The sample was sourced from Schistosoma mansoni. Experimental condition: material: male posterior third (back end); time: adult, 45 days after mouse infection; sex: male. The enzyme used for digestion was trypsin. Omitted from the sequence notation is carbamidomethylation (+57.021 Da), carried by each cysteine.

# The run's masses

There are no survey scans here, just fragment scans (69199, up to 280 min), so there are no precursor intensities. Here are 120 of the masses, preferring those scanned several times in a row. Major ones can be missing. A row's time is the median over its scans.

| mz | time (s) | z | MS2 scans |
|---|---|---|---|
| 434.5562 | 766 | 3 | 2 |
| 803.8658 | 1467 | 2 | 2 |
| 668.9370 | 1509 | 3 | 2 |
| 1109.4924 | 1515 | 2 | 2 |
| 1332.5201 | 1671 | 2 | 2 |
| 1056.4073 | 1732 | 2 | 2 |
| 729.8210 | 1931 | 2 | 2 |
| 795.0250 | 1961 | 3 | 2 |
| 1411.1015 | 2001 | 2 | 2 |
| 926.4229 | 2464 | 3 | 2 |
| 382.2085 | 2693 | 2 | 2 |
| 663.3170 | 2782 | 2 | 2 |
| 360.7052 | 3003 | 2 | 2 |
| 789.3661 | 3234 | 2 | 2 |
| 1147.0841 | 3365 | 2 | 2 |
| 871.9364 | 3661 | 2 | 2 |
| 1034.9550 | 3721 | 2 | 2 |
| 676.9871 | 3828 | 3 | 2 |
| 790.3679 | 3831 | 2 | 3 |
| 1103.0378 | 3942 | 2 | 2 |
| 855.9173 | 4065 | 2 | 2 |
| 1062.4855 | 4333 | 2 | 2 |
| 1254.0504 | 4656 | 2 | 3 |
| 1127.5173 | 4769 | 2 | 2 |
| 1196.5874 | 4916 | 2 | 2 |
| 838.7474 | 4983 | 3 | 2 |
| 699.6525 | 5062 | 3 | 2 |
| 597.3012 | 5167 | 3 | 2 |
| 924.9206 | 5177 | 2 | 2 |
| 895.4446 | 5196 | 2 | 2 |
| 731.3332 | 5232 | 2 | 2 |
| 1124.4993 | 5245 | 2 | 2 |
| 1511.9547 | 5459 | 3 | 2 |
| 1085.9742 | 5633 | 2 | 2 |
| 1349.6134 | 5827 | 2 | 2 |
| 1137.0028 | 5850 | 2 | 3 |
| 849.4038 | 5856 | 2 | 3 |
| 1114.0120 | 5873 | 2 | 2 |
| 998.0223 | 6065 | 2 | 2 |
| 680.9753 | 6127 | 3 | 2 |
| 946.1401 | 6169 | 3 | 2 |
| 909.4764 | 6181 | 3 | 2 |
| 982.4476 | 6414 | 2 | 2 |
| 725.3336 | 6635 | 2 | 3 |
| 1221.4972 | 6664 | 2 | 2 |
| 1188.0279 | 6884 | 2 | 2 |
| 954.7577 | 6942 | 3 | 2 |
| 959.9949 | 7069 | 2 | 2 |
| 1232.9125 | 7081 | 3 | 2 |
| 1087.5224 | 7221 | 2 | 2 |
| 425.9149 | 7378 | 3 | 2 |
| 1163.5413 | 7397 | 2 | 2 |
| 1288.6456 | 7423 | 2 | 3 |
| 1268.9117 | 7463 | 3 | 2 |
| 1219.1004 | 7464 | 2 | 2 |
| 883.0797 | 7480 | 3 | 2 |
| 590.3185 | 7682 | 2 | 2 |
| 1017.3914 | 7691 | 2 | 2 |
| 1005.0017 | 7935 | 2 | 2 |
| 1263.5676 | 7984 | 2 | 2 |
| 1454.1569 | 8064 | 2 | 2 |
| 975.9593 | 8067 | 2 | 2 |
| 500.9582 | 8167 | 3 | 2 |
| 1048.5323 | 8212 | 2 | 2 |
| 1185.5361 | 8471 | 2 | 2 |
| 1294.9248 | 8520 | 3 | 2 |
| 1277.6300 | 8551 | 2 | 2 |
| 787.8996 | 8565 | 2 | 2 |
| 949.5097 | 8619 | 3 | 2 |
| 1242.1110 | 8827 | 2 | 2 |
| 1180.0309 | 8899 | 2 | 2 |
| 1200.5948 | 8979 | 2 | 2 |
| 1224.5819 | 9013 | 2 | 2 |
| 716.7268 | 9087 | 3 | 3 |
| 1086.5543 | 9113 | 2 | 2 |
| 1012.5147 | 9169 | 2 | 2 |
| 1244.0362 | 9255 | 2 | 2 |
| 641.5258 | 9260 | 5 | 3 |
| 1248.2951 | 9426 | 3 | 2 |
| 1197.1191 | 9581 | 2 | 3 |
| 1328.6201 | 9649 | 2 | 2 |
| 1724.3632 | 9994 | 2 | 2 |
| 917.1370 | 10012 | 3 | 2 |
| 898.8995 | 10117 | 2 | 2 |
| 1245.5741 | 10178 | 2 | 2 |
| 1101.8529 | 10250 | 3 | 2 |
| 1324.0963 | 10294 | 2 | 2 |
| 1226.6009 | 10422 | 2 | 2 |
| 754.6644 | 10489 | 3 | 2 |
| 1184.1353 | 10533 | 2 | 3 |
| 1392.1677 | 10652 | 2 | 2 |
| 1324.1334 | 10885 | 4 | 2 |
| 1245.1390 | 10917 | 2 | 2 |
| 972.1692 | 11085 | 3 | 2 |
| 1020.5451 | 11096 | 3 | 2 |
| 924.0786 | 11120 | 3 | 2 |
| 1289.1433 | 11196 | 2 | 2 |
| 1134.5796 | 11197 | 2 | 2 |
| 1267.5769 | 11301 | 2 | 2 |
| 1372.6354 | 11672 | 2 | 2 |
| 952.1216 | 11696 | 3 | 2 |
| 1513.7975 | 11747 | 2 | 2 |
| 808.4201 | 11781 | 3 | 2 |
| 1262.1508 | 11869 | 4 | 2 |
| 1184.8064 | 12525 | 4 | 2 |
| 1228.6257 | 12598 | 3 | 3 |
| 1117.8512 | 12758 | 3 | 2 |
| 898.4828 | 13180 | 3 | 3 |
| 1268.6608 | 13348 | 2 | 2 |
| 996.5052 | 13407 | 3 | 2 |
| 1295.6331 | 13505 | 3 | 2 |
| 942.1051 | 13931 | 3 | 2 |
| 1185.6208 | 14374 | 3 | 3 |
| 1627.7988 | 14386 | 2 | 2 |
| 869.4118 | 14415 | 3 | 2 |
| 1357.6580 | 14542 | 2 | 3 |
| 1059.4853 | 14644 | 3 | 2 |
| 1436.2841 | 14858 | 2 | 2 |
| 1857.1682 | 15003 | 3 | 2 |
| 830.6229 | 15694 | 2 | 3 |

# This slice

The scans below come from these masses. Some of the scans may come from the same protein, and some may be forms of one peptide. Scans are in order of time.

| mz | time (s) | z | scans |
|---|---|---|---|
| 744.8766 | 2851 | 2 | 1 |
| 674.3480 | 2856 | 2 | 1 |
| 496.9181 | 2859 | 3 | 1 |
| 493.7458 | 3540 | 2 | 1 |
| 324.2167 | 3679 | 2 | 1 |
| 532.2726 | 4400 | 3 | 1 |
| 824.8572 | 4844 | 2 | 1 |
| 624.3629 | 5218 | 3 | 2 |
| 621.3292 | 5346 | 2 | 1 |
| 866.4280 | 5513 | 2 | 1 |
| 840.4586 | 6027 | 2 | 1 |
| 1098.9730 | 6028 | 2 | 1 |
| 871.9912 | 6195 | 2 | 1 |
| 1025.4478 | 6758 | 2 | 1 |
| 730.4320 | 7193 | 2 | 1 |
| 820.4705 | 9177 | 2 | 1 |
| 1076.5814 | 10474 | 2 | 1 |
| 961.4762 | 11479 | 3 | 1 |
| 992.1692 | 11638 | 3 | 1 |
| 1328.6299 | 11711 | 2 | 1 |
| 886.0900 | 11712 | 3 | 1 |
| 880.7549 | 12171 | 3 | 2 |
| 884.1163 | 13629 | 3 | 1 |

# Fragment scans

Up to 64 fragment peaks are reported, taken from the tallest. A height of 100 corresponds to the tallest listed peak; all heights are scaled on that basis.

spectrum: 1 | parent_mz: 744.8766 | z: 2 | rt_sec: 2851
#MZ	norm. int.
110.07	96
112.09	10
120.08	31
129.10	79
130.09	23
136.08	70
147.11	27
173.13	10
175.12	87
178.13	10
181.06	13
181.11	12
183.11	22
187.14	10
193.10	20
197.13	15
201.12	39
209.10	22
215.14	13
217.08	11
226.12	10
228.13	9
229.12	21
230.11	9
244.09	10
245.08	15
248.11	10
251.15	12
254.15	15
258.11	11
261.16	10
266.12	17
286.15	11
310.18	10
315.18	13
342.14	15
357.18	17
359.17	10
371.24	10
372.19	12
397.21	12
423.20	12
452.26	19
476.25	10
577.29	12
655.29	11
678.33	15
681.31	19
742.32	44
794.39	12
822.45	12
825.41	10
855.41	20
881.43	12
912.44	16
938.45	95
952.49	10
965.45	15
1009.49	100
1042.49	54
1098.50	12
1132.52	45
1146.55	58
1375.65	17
Proposed peptide: ITGAHAGSIFACQR, probable, 90%
From: Endostatin domain-containing protein (A0A3Q0KKZ7)
Peak identities: 110.07 = imm. H | 112.09 = imm. R-NH3 | 120.08 = imm. F | 175.12 = y1 | 187.14 = a2 | 197.13 = b2-H2O | 215.14 = b2 | 230.11 = internal TGA | 254.15 = b3-H2O | 266.12 = internal GAH | 286.15 = y2-NH3 | 681.31 = y5 | 794.39 = y6 | 881.43 = y7 | 938.45 = y8 | 1009.49 = y9 | 1146.55 = y10 | 1375.65 = y13

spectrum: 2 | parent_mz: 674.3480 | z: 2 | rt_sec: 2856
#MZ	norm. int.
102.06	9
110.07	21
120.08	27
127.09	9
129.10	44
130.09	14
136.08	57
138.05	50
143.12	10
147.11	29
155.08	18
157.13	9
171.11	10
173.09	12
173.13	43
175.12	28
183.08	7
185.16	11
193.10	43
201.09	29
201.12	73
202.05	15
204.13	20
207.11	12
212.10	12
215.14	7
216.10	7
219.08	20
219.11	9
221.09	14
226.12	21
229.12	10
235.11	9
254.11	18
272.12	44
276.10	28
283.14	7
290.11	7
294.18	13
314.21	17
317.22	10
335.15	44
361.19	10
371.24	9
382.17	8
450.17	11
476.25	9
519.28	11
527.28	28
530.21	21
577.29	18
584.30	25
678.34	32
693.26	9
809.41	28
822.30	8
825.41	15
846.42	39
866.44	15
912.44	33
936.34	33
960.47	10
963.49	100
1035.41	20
Proposed peptide: EAAIPGPQGPPGEK, confident, 99%
From: Endostatin domain-containing protein (A0A3Q0KKZ7)
Peak identities: 102.06 = a1 | 129.10 = y1-H2O | 130.09 = y1-NH3 | 147.11 = y1 | 173.09 = a2 | 183.08 = b2-H2O | 201.09 = b2 | 254.11 = b3-H2O | 272.12 = b3 | 283.14 = internal GPQ | 527.28 = y5 | 584.30 = y6 | 809.41 = y8 | 866.44 = y9 | 963.49 = y10
Another precursor seems to contribute: AM(ox)GLNPTESDIGK/2 at m/z 674.82, with 204.13 = y2 | 219.08 = b2 | 276.10 = b3 | 317.22 = y3 | 519.28 = y5 | 846.42 = y8 | 960.47 = y9

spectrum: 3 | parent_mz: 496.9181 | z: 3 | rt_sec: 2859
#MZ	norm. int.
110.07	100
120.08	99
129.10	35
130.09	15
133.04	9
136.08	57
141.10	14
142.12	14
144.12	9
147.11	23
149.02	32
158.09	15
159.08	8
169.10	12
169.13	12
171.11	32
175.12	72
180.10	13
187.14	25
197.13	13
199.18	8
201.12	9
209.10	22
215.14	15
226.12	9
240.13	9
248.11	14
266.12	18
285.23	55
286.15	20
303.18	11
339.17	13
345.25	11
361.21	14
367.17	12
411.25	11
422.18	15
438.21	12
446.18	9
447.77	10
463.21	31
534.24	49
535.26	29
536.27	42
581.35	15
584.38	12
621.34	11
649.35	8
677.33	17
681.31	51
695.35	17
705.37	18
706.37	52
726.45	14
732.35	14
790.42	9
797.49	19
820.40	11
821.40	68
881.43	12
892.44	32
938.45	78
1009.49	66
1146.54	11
Same neutral mass as scan 1, at another charge and at about the same time. Recurring here: that scan's b2, y1, y5, y7, y8, y9 and y10.
Proposed peptide: ITGAHAGSIFACQR, confident, 99%
From: Endostatin domain-containing protein (A0A3Q0KKZ7)
Peak identities: 110.07 = imm. H | 120.08 = imm. F | 133.04 = imm. C(cam) | 158.09 = y1-NH3 | 159.08 = internal TG | 175.12 = y1 | 187.14 = a2 | 197.13 = b2-H2O | 201.12 = internal SI | 209.10 = internal AH | 215.14 = b2 | 266.12 = internal GAH | 303.18 = y2 | 339.17 = b8-H2O²⁺ | 367.17 = internal TGAH | 446.18 = y3-NH3 | 463.21 = y3 | 534.24 = y4 | 677.33 = b8-H2O | 681.31 = y5 | 695.35 = b8 | 790.42 = b9-H2O | 881.43 = y7 | 938.45 = y8 | 1009.49 = y9 | 1146.54 = y10

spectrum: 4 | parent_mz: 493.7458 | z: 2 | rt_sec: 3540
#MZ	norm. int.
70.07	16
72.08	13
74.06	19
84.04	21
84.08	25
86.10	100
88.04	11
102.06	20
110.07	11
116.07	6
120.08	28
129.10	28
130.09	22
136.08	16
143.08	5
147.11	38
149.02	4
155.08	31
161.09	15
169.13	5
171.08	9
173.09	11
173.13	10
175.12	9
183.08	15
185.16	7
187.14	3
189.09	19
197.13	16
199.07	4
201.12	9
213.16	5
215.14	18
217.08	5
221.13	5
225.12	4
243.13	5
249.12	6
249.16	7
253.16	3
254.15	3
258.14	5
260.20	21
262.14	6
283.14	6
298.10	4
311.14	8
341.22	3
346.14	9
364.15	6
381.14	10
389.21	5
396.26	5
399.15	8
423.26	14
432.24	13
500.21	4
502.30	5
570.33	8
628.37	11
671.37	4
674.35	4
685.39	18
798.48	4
Proposed peptide: EADTFYLK, confident, 99%
From: Endostatin domain-containing protein (A0A3Q0KKZ7)
Peak identities: 74.06 = imm. T | 84.04 = imm. E-H2O | 84.08 = imm. K-NH3 | 86.10 = imm. L/I | 88.04 = imm. D | 102.06 = a1 | 120.08 = imm. F | 129.10 = y1-H2O | 130.09 = y1-NH3 | 136.08 = imm. Y | 147.11 = y1 | 173.09 = a2 | 183.08 = b2-H2O | 260.20 = y2 | 298.10 = b3-H2O | 346.14 = internal DTF-H2O | 364.15 = internal DTF | 399.15 = b4-H2O | 423.26 = y3 | 570.33 = y4 | 671.37 = y5

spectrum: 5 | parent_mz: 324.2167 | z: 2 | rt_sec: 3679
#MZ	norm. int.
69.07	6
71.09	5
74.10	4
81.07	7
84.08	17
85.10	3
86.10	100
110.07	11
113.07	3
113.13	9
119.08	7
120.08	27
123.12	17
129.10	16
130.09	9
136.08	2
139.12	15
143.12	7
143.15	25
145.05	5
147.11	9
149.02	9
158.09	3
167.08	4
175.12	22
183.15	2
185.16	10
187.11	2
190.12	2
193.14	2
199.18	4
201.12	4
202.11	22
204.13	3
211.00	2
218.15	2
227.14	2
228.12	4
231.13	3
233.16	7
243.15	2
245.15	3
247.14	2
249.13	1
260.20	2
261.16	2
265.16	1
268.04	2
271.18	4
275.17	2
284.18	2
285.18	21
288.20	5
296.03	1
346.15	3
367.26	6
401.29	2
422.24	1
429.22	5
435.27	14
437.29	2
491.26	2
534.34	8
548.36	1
Proposed peptide: unknown

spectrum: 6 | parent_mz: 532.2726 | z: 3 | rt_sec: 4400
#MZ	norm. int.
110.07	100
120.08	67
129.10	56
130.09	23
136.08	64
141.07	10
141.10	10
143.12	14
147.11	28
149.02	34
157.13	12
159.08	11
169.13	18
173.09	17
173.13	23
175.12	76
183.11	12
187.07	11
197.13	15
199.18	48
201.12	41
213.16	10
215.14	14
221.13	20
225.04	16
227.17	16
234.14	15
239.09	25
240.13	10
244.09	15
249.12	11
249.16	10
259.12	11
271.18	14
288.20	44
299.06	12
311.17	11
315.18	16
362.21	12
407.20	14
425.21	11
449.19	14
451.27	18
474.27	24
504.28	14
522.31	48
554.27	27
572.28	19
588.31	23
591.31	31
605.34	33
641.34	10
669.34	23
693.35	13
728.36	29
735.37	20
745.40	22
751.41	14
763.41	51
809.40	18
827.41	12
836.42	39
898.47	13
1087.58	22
Proposed peptide: VSHTFPVGTM(ox)AYIR, confident, 99%
From: Endostatin domain-containing protein (A0A3Q0KKZ7)
Peak identities: 110.07 = imm. H | 120.08 = imm. F | 136.08 = imm. Y | 175.12 = y1 | 271.18 = y2-NH3 | 288.20 = y2 | 407.20 = b4-H2O | 425.21 = b4 | 451.27 = y3 | 522.31 = y4 | 554.27 = b5-H2O | 572.28 = b5 | 605.34 = y5-CH4SO | 641.34 = a6 | 669.34 = b6 | 763.41 = y7-CH4SO | 809.40 = y7-H2O | 827.41 = y7

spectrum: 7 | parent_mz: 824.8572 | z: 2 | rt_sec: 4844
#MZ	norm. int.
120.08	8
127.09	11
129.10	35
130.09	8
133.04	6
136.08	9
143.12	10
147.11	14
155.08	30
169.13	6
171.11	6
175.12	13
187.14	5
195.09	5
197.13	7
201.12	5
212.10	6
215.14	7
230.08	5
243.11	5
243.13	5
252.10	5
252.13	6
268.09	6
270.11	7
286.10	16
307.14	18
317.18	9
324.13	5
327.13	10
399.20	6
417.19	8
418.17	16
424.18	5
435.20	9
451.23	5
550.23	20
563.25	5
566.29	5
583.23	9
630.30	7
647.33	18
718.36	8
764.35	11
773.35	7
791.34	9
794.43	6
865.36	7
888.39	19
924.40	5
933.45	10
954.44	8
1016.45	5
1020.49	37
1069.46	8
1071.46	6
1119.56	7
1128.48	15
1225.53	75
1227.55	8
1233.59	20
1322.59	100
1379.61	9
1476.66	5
Proposed peptide: GDPGPPGFCTIDQCK, confident, 99%
From: Endostatin domain-containing protein (A0A3Q0KKZ7)
Peak identities: 120.08 = imm. F | 127.09 = internal PG-CO | 129.10 = y1-H2O | 130.09 = y1-NH3 | 133.04 = imm. C(cam) | 147.11 = y1 | 155.08 = internal PG | 187.14 = internal TI-CO | 197.13 = internal TI-H2O | 215.14 = internal TI | 252.10 = b3-H2O | 252.13 = internal PGP | 270.11 = b3 | 307.14 = y2 | 327.13 = b4 | 399.20 = internal PPGF | 417.19 = y3-H2O | 418.17 = y3-NH3 | 424.18 = b5 | 435.20 = y3 | 550.23 = y4 | 764.35 = y6 | 924.40 = y7 | 1071.46 = y8 | 1128.48 = y9 | 1225.53 = y10 | 1322.59 = y11 | 1379.61 = y12 | 1476.66 = y13

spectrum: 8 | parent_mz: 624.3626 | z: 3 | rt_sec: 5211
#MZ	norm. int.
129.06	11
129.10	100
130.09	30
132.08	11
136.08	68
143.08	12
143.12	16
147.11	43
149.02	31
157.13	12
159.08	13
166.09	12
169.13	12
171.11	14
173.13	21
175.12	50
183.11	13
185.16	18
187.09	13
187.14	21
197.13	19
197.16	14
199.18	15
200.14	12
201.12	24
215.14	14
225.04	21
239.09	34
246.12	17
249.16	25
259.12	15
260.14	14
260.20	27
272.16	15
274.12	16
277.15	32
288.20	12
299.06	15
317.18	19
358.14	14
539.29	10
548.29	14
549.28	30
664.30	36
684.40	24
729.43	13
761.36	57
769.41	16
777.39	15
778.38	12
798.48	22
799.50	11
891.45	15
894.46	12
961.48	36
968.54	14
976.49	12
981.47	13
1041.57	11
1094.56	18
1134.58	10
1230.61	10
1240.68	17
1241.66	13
Proposed peptide: KLYLIAQNEPLRGDLK, probable, 90%
From: Endostatin domain-containing protein (A0A3Q0KKZ7)
Peak identities: 129.10 = y1-H2O | 130.09 = y1-NH3 | 136.08 = imm. Y | 147.11 = y1 | 260.20 = y2 | 684.40 = y6-NH3 | 798.48 = y7 | 1041.57 = y9 | 1240.68 = y11

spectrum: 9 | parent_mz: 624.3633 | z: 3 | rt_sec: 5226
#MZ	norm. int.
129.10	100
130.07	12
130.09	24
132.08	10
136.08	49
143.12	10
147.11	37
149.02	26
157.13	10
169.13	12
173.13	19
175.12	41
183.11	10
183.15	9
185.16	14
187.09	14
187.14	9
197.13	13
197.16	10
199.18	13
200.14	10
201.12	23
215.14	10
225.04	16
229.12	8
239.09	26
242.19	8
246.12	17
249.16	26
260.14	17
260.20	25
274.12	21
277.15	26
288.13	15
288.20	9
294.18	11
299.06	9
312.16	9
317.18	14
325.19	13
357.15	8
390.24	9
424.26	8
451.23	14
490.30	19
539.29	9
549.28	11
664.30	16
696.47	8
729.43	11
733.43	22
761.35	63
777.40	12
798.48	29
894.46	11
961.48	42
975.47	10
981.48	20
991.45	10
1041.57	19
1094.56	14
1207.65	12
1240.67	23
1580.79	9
Same precursor as scan 8 and at about the same time. The peaks in common include scan 8's y1, y2, y7, y9 and y11.
Proposed peptide: KLYLIAQNEPLRGDLK, probable, 90%
From: Endostatin domain-containing protein (A0A3Q0KKZ7)
Peak identities: 129.10 = y1-H2O | 130.09 = y1-NH3 | 136.08 = imm. Y | 147.11 = y1 | 242.19 = b2 | 260.20 = y2 | 798.48 = y7 | 1041.57 = y9 | 1240.67 = y11

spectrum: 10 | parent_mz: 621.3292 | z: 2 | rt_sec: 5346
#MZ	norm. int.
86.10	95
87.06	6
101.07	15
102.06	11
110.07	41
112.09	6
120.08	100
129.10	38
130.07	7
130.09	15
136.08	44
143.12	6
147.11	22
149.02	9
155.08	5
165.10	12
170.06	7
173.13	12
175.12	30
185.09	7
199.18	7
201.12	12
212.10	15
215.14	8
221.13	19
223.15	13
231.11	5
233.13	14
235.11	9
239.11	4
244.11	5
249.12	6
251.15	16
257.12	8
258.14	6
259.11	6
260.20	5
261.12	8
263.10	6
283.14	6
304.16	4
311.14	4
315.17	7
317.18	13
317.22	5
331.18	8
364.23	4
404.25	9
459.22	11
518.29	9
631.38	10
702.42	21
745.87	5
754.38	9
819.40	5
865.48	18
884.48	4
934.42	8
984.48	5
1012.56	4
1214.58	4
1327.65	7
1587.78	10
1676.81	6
Proposed peptide: GATFYALNSGLK, confident, 99%
From: Endostatin domain-containing protein (A0A3Q0KKZ7)
Peak identities: 86.10 = imm. L/I | 87.06 = imm. N | 101.07 = a2 | 120.08 = imm. F | 129.10 = y1-H2O | 130.09 = y1-NH3 | 136.08 = imm. Y | 147.11 = y1 | 212.10 = b3-H2O | 221.13 = internal TF-CO | 231.11 = internal TF-H2O | 235.11 = internal YA | 249.12 = internal TF | 258.14 = internal SGL | 260.20 = y2 | 283.14 = internal FY-CO | 311.14 = internal FY | 315.17 = internal LNS | 317.22 = y3 | 404.25 = y4 | 518.29 = y5 | 631.38 = y6 | 702.42 = y7 | 865.48 = y8 | 1012.56 = y9

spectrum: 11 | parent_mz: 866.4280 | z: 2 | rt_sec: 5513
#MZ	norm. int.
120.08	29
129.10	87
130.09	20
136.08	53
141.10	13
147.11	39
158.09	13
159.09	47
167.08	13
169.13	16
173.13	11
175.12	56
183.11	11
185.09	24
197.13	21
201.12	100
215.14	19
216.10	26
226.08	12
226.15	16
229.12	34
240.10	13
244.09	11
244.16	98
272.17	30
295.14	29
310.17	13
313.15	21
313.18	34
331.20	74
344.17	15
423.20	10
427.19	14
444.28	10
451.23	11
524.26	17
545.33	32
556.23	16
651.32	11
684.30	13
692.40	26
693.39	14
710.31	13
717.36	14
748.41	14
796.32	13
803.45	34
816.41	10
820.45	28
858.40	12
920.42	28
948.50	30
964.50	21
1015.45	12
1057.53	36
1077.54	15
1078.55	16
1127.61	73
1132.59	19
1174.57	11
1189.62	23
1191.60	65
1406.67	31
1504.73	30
Proposed peptide: DIPSQNEQQFTLSPK, confident, 99%
From: AP complex subunit beta (A0A3Q0KED0)
Peak identities: 120.08 = imm. F | 129.10 = y1-H2O | 130.09 = y1-NH3 | 147.11 = y1 | 167.08 = internal PS-H2O | 185.09 = internal PS | 197.13 = internal TL-H2O | 201.12 = a2 | 215.14 = internal TL | 216.10 = internal SQ | 226.08 = internal NE-H2O | 226.15 = y2-H2O | 229.12 = b2 | 244.09 = internal NE | 244.16 = y2 | 295.14 = internal PSQ-H2O | 313.15 = internal PSQ | 313.18 = y3-H2O | 331.20 = y3 | 427.19 = internal PSQN | 444.28 = y4 | 545.33 = y5 | 556.23 = internal PSQNE | 651.32 = y11-H2O²⁺ | 692.40 = y6 | 820.45 = y7 | 948.50 = y8 | 1174.57 = y10-NH3 | 1191.60 = y10 | 1406.67 = y12

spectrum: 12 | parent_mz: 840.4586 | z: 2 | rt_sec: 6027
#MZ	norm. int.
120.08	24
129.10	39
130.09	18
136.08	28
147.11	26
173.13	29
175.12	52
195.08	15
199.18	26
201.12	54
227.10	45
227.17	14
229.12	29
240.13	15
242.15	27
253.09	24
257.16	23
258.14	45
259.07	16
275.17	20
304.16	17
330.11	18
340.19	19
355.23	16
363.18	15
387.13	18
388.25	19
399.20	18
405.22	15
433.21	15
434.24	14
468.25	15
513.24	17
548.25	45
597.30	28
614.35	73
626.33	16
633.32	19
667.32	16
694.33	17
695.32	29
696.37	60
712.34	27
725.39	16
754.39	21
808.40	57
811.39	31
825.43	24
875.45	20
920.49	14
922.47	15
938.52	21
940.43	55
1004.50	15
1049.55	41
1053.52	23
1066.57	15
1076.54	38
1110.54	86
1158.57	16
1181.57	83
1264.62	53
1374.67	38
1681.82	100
Proposed peptide: QAIHDFILQPEIQK, confident, 99%
From: Endostatin domain-containing protein (A0A3Q0KKZ7)
Peak identities: 120.08 = imm. F | 129.10 = y1-H2O | 130.09 = y1-NH3 | 147.11 = y1 | 257.16 = y2-H2O | 258.14 = y2-NH3 | 275.17 = y2 | 340.19 = internal PEI | 355.23 = internal ILQ | 388.25 = y3 | 468.25 = internal LQPE | 513.24 = internal IHDF | 548.25 = b5-NH3 | 614.35 = y5 | 694.33 = b6-H2O | 695.32 = b6-NH3 | 712.34 = b6 | 725.39 = y6-NH3 | 808.40 = b7-NH3 | 825.43 = b7 | 1049.55 = b9-NH3 | 1066.57 = b9

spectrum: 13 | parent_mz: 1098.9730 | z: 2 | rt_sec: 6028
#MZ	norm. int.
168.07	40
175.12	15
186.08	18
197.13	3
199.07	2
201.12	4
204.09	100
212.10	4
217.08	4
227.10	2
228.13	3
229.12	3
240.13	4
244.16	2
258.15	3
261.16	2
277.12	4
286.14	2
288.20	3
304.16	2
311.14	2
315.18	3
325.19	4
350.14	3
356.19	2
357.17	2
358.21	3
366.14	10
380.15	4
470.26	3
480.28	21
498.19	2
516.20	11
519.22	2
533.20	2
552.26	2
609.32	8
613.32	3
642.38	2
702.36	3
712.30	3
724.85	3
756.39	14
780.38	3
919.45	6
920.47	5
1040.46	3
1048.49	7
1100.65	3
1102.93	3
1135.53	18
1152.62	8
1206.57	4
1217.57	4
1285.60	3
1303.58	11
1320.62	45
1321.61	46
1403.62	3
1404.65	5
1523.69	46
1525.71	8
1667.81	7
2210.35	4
Proposed peptide: NASEYFEGYLK, glycosylated (about 876 Da of glycan, composition uncertain), probable, 90%
From: Endostatin domain-containing protein (A0A3Q0KKZ7)
Peak identities: 168.07 = ox HexNAc-2H2O | 186.08 = ox HexNAc-H2O | 199.07 = internal SE-H2O | 204.09 = ox HexNAc | 217.08 = internal SE | 277.12 = internal FE | 311.14 = internal YF | 350.14 = internal EGY | 366.14 = ox HexHexNAc | 380.15 = internal SEY | 480.28 = y4 | 609.32 = y5 | 712.30 = b6 | 756.39 = y6 | 919.45 = y7 | 1048.49 = y8 | 1135.53 = y9 | 1206.57 = y10 | 1320.62 = Y0 | 1321.61 = Y0 isotope | 1523.69 = Y1

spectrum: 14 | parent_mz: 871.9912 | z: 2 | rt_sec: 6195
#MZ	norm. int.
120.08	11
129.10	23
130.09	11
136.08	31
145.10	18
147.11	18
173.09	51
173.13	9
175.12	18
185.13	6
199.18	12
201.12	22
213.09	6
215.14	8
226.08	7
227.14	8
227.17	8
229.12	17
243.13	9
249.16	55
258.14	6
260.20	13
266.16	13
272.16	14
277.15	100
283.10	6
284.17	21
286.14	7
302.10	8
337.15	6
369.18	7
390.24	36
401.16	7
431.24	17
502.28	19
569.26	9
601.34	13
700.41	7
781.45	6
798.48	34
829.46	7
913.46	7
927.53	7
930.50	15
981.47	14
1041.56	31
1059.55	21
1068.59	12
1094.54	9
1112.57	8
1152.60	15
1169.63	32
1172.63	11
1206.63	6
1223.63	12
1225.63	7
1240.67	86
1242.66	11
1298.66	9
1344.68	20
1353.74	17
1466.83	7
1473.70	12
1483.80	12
Compared with scan 8, this peptide measures about 128.10 Da lighter. Recurring here: that scan's y1, y2, y7, y9 and y11.
Proposed peptide: LYLIAQNEPLRGDLK, confident, 99%
From: Endostatin domain-containing protein (A0A3Q0KKZ7)
Peak identities: 129.10 = y1-H2O | 130.09 = y1-NH3 | 136.08 = imm. Y | 147.11 = y1 | 185.13 = internal IA | 199.18 = internal LI-CO | 201.12 = internal DL-CO | 227.17 = internal LI | 229.12 = internal DL | 249.16 = a2 | 260.20 = y2 | 277.15 = b2 | 286.14 = internal GDL | 390.24 = b3 | 781.45 = y7-NH3 | 798.48 = y7 | 927.53 = y8 | 1041.56 = y9 | 1152.60 = y10-NH3 | 1169.63 = y10 | 1223.63 = y11-NH3 | 1240.67 = y11 | 1353.74 = y12 | 1466.83 = y13 | 1483.80 = b13
Another precursor seems to contribute: TAVEGDIETEVVAFHK/2 at m/z 872.94, with 173.09 = b2 | 272.16 = b3 | 284.17 = y2 | 431.24 = y3 | 502.28 = y4 | 601.34 = y5 | 700.41 = y6 | 829.46 = y7 | 930.50 = y8 | 1059.55 = y9 | 1172.63 = y10 | 1344.68 = y12

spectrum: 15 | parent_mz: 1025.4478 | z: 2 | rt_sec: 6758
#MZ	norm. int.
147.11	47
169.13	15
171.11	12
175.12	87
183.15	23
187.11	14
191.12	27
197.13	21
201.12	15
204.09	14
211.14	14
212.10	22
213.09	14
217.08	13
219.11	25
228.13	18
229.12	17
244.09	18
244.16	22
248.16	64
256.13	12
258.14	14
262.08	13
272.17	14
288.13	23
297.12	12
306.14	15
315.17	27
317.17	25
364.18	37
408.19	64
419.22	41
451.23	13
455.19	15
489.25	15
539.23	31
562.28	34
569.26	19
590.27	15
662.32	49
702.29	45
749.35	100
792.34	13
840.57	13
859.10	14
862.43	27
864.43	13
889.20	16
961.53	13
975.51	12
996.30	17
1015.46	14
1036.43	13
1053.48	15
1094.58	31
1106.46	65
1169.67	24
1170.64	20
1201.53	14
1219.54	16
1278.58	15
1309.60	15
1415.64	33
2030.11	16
Proposed peptide: AFSFHSDENALQYMCTK as its M+1 isotope, probable, 95%
From: Endostatin domain-containing protein (A0A3Q0KKZ7)
Peak identities: 147.11 = y1 | 191.12 = a2 | 219.11 = b2 | 248.16 = y2 | 288.13 = b3-H2O | 306.14 = b3 | 408.19 = y3 | 539.23 = y4 | 562.28 = a5 | 590.27 = b5 | 702.29 = y5 | 1201.53 = b11-H2O | 1219.54 = b11

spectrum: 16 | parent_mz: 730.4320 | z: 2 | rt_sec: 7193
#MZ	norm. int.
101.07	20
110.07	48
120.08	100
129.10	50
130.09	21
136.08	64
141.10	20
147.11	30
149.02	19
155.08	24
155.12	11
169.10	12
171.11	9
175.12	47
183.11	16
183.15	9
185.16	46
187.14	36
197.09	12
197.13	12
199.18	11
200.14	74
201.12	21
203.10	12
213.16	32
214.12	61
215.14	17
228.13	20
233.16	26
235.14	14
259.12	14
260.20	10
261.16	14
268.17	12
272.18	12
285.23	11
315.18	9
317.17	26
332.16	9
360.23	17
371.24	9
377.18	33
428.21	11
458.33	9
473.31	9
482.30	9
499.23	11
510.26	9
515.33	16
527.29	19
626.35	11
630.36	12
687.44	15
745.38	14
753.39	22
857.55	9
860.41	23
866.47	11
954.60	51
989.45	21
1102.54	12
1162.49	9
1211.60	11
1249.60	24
Proposed peptide: VNYVVQEAVVVIK, probable, 90%
From: AP complex subunit beta (A0A3Q0KED0)
Peak identities: 129.10 = y1-H2O | 130.09 = y1-NH3 | 136.08 = imm. Y | 147.11 = y1 | 197.09 = b2-NH3 | 214.12 = b2 | 260.20 = y2 | 377.18 = b3 | 458.33 = y4

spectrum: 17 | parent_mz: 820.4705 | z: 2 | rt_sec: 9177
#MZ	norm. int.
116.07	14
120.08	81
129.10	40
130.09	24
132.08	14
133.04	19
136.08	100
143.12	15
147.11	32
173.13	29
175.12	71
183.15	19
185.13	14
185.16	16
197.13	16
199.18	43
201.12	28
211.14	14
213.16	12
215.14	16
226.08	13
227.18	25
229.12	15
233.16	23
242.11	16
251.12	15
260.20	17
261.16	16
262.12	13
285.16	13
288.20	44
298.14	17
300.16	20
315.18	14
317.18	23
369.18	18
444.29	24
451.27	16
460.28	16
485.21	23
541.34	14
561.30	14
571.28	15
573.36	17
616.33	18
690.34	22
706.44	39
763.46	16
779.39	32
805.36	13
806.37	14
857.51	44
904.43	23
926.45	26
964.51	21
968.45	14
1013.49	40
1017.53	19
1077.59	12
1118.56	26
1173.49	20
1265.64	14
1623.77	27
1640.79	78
Proposed peptide: LINQSNIGQVLAELK, probable, 90%
From: AP complex subunit beta (A0A3Q0KED0)
Peak identities: 129.10 = y1-H2O | 130.09 = y1-NH3 | 147.11 = y1 | 199.18 = a2 | 227.18 = b2 | 260.20 = y2 | 451.27 = b4-H2O | 460.28 = y4 | 573.36 = y5 | 857.51 = y8

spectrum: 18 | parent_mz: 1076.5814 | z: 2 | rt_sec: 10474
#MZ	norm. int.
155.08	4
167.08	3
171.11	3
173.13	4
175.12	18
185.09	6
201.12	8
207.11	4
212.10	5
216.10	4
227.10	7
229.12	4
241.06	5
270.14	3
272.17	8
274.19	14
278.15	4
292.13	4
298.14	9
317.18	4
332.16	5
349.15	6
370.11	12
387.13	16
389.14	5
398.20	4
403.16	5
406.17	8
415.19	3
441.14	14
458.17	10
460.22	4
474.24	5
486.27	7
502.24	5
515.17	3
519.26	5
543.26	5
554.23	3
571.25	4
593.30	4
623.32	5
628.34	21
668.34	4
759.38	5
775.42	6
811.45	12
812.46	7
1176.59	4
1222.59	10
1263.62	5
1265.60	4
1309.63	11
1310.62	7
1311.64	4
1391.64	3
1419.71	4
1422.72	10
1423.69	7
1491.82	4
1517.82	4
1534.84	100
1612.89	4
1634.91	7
Proposed peptide: NSFGLVPTQALNVPTPLMPR, probable, 90%
From: AP complex subunit beta (A0A3Q0KED0)
Peak identities: 175.12 = y1 | 272.17 = y2 | 292.13 = internal SFG | 349.15 = b3 | 389.14 = b4-NH3 | 398.20 = internal PTQA | 406.17 = b4 | 519.26 = b5 | 811.45 = y7 | 1517.82 = y14-NH3 | 1534.84 = y14

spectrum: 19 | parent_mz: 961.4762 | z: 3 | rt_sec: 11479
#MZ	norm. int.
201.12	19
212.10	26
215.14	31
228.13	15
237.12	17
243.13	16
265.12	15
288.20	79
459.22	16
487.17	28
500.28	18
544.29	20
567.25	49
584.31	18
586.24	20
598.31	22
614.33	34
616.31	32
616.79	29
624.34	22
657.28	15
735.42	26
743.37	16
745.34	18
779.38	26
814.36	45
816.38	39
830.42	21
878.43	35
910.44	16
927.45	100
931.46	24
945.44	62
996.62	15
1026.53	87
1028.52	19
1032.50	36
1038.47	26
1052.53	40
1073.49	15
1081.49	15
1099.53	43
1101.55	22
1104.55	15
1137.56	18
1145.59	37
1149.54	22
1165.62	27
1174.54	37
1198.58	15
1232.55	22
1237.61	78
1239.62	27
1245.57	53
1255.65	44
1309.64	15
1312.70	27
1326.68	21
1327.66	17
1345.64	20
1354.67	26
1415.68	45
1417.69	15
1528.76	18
Proposed peptide: RPSDTQELVQTVLGLATQESDNPDLR, probable, 90%
From: AP complex subunit beta (A0A3Q0KED0)
Peak identities: 201.12 = internal TV | 212.10 = internal NP | 215.14 = internal EL-CO | 228.13 = internal VQ | 243.13 = internal EL | 288.20 = y2 | 500.28 = y4 | 614.33 = y5 | 814.36 = b7 | 816.38 = y7 | 910.44 = b8-NH3 | 927.45 = b8 | 945.44 = y8 | 1026.53 = b9 | 1073.49 = y9 | 1137.56 = b10-NH3 | 1174.54 = y10 | 1237.61 = b11-H2O | 1245.57 = y11 | 1255.65 = b11 | 1345.64 = b25-H2O²⁺ | 1354.67 = b12 | 1415.68 = y13 | 1528.76 = y14

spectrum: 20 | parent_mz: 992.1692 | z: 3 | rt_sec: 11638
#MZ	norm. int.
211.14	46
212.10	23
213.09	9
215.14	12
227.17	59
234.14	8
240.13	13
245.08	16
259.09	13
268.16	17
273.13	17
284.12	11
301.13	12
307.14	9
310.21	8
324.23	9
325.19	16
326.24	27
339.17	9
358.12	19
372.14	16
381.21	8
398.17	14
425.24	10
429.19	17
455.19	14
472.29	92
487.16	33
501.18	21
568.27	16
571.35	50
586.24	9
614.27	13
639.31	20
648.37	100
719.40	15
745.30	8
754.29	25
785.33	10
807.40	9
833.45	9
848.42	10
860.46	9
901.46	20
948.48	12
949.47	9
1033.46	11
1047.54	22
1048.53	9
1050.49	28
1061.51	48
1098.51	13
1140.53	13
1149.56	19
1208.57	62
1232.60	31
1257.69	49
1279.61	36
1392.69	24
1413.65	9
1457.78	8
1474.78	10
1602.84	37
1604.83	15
Proposed peptide: NWQSTYPGENGLAVSLPIVDNAPGLFSK, probable, 90%
From: Endostatin domain-containing protein (A0A3Q0KKZ7)
Peak identities: 234.14 = y2 | 268.16 = internal PGL | 273.13 = a2 | 284.12 = internal PGE | 301.13 = b2 | 310.21 = internal PIV | 324.23 = internal LPI | 381.21 = y3 | 398.17 = internal PGEN | 429.19 = b3 | 455.19 = internal PGENG | 568.27 = internal PGENGL | 648.37 = y6 | 719.40 = y7 | 833.45 = y8 | 948.48 = y9 | 1047.54 = y10 | 1257.69 = y12 | 1457.78 = y14

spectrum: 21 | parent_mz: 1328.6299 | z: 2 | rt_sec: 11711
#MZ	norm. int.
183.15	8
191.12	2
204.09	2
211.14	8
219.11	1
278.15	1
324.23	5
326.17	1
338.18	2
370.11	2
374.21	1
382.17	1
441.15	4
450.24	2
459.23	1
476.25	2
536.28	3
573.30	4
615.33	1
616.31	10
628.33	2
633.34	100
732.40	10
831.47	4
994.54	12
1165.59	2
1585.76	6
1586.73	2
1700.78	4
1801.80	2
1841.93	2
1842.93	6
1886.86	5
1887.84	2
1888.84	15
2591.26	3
Proposed peptide: AFYPLLSTDM(ox)FNMDYVVPPTYR, possible, 60% / AFYPLLSTDMFNM(ox)DYVVPPTYR, unlikely, 30%
Positional isomers that this scan does not fully resolve.
From: Endostatin domain-containing protein (A0A3Q0KKZ7)
Peak identities (first sequence): 191.12 = a2 | 211.14 = internal PL | 219.11 = b2 | 324.23 = internal PLL | 338.18 = y2 | 374.21 = internal YPL | 382.17 = b3 | 536.28 = y4 | 615.33 = y5-H2O | 616.31 = y5-NH3 | 633.34 = y5 | 732.40 = y6 | 831.47 = y7 | 994.54 = y8

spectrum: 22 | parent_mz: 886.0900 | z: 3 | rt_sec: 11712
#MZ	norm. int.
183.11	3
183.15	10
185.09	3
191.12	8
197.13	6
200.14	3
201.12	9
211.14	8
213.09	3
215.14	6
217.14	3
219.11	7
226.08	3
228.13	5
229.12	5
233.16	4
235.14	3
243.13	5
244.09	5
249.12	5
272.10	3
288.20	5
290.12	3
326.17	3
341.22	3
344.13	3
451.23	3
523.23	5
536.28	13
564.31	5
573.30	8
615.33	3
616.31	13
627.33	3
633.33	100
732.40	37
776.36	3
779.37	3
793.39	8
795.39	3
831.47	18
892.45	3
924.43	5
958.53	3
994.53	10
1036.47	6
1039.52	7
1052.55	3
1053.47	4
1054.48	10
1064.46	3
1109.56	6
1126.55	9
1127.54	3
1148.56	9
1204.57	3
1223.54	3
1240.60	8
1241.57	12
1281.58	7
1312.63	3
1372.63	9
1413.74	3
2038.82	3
Proposed peptide: AFYPLLSTDM(ox)FNMDYVVPPTYR, probable, 85% / AFYPLLSTDMFNM(ox)DYVVPPTYR, unlikely, 5%
Positional isomers that this scan does not fully resolve.
From: Endostatin domain-containing protein (A0A3Q0KKZ7)
Peak identities (first sequence): 183.11 = internal LS-H2O | 183.15 = internal PL-CO | 191.12 = a2 | 197.13 = internal VP | 201.12 = internal LS | 211.14 = internal PL | 219.11 = b2 | 536.28 = y4 | 615.33 = y5-H2O | 616.31 = y5-NH3 | 627.33 = internal PLLSTD | 633.33 = y5 | 732.40 = y6 | 831.47 = y7 | 994.53 = y8 | 1109.56 = y9 | 1240.60 = y10

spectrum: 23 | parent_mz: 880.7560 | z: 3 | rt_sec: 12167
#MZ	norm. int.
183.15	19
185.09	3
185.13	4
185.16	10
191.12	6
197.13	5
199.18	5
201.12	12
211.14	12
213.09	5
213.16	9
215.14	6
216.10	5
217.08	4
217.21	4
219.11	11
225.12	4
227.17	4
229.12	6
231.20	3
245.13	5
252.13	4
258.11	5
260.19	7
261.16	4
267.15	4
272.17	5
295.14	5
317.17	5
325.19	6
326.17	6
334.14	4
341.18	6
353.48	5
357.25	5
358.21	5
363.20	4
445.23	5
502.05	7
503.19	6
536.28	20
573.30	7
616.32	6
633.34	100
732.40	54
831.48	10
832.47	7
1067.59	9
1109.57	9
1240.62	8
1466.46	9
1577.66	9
Against scan 22, the neutral mass is about 16.00 Da lighter. Shared peaks include that scan's b2, y4, y5, y6, y7, y9 and y10.
Proposed peptide: AFYPLLSTDMFNMDYVVPPTYR, probable, 90%
From: Endostatin domain-containing protein (A0A3Q0KKZ7)
Peak identities: 191.12 = a2 | 197.13 = internal VP | 201.12 = internal LS | 211.14 = internal PL | 217.08 = internal TD | 219.11 = b2 | 317.17 = y5²⁺ | 536.28 = y4 | 616.32 = y5-NH3 | 633.34 = y5 | 732.40 = y6 | 831.48 = y7 | 1109.57 = y9 | 1240.62 = y10

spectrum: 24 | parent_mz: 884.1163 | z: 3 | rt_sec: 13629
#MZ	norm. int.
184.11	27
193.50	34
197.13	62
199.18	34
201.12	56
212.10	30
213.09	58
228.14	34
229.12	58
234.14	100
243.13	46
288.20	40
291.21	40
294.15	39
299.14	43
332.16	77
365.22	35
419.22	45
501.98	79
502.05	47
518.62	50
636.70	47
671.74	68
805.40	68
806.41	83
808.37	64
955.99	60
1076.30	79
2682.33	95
Proposed peptide: unidentified

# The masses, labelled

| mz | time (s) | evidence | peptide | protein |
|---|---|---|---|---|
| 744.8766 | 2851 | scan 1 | ITGAHAGSIFACQR | Endostatin domain-containing protein (A0A3Q0KKZ7) |
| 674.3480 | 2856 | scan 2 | EAAIPGPQGPPGEK | Endostatin domain-containing protein (A0A3Q0KKZ7) |
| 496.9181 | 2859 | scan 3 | ITGAHAGSIFACQR | Endostatin domain-containing protein (A0A3Q0KKZ7) |
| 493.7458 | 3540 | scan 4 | EADTFYLK | Endostatin domain-containing protein (A0A3Q0KKZ7) |
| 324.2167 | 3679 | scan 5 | not assigned | - |
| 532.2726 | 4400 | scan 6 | VSHTFPVGTM(ox)AYIR | Endostatin domain-containing protein (A0A3Q0KKZ7) |
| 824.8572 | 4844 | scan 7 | GDPGPPGFCTIDQCK | Endostatin domain-containing protein (A0A3Q0KKZ7) |
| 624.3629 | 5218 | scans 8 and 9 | KLYLIAQNEPLRGDLK | Endostatin domain-containing protein (A0A3Q0KKZ7) |
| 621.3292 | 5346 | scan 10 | GATFYALNSGLK | Endostatin domain-containing protein (A0A3Q0KKZ7) |
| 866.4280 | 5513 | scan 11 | DIPSQNEQQFTLSPK | AP complex subunit beta (A0A3Q0KED0) |
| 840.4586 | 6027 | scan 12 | QAIHDFILQPEIQK | Endostatin domain-containing protein (A0A3Q0KKZ7) |
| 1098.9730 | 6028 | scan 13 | NASEYFEGYLK, glycosylated (about 876 Da of glycan, composition uncertain) | Endostatin domain-containing protein (A0A3Q0KKZ7) |
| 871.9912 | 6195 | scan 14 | LYLIAQNEPLRGDLK | Endostatin domain-containing protein (A0A3Q0KKZ7) |
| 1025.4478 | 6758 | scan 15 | AFSFHSDENALQYMCTK as its M+1 isotope | Endostatin domain-containing protein (A0A3Q0KKZ7) |
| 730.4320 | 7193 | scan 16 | VNYVVQEAVVVIK | AP complex subunit beta (A0A3Q0KED0) |
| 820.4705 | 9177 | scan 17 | LINQSNIGQVLAELK | AP complex subunit beta (A0A3Q0KED0) |
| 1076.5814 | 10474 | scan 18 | NSFGLVPTQALNVPTPLMPR | AP complex subunit beta (A0A3Q0KED0) |
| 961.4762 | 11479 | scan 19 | RPSDTQELVQTVLGLATQESDNPDLR | AP complex subunit beta (A0A3Q0KED0) |
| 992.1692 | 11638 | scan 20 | NWQSTYPGENGLAVSLPIVDNAPGLFSK | Endostatin domain-containing protein (A0A3Q0KKZ7) |
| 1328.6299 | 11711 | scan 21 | AFYPLLSTDM(ox)FNMDYVVPPTYR (site uncertain) | Endostatin domain-containing protein (A0A3Q0KKZ7) |
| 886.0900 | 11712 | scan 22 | AFYPLLSTDM(ox)FNMDYVVPPTYR (site uncertain) | Endostatin domain-containing protein (A0A3Q0KKZ7) |
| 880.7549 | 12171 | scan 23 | AFYPLLSTDMFNMDYVVPPTYR | Endostatin domain-containing protein (A0A3Q0KKZ7) |
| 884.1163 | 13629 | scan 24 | not assigned | - |

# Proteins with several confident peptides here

- Scans 1, 2, 3, 4, 6, 7, 8, 9, 10, 12, 13, 14, 15, 20, 21, 22 and 23: 13 peptides of Endostatin domain-containing protein (A0A3Q0KKZ7). These scans cover residues 203-242, 301-329, 351-364, 430-451, 496-511, 516-529, 539-560 and 631-658 of its 682 residues.
- Scans 11, 16, 17, 18 and 19: 5 peptides of AP complex subunit beta (A0A3Q0KED0). These scans cover residues 375-389, 433-445, 525-550, 805-824 and 888-902 of its 982 residues.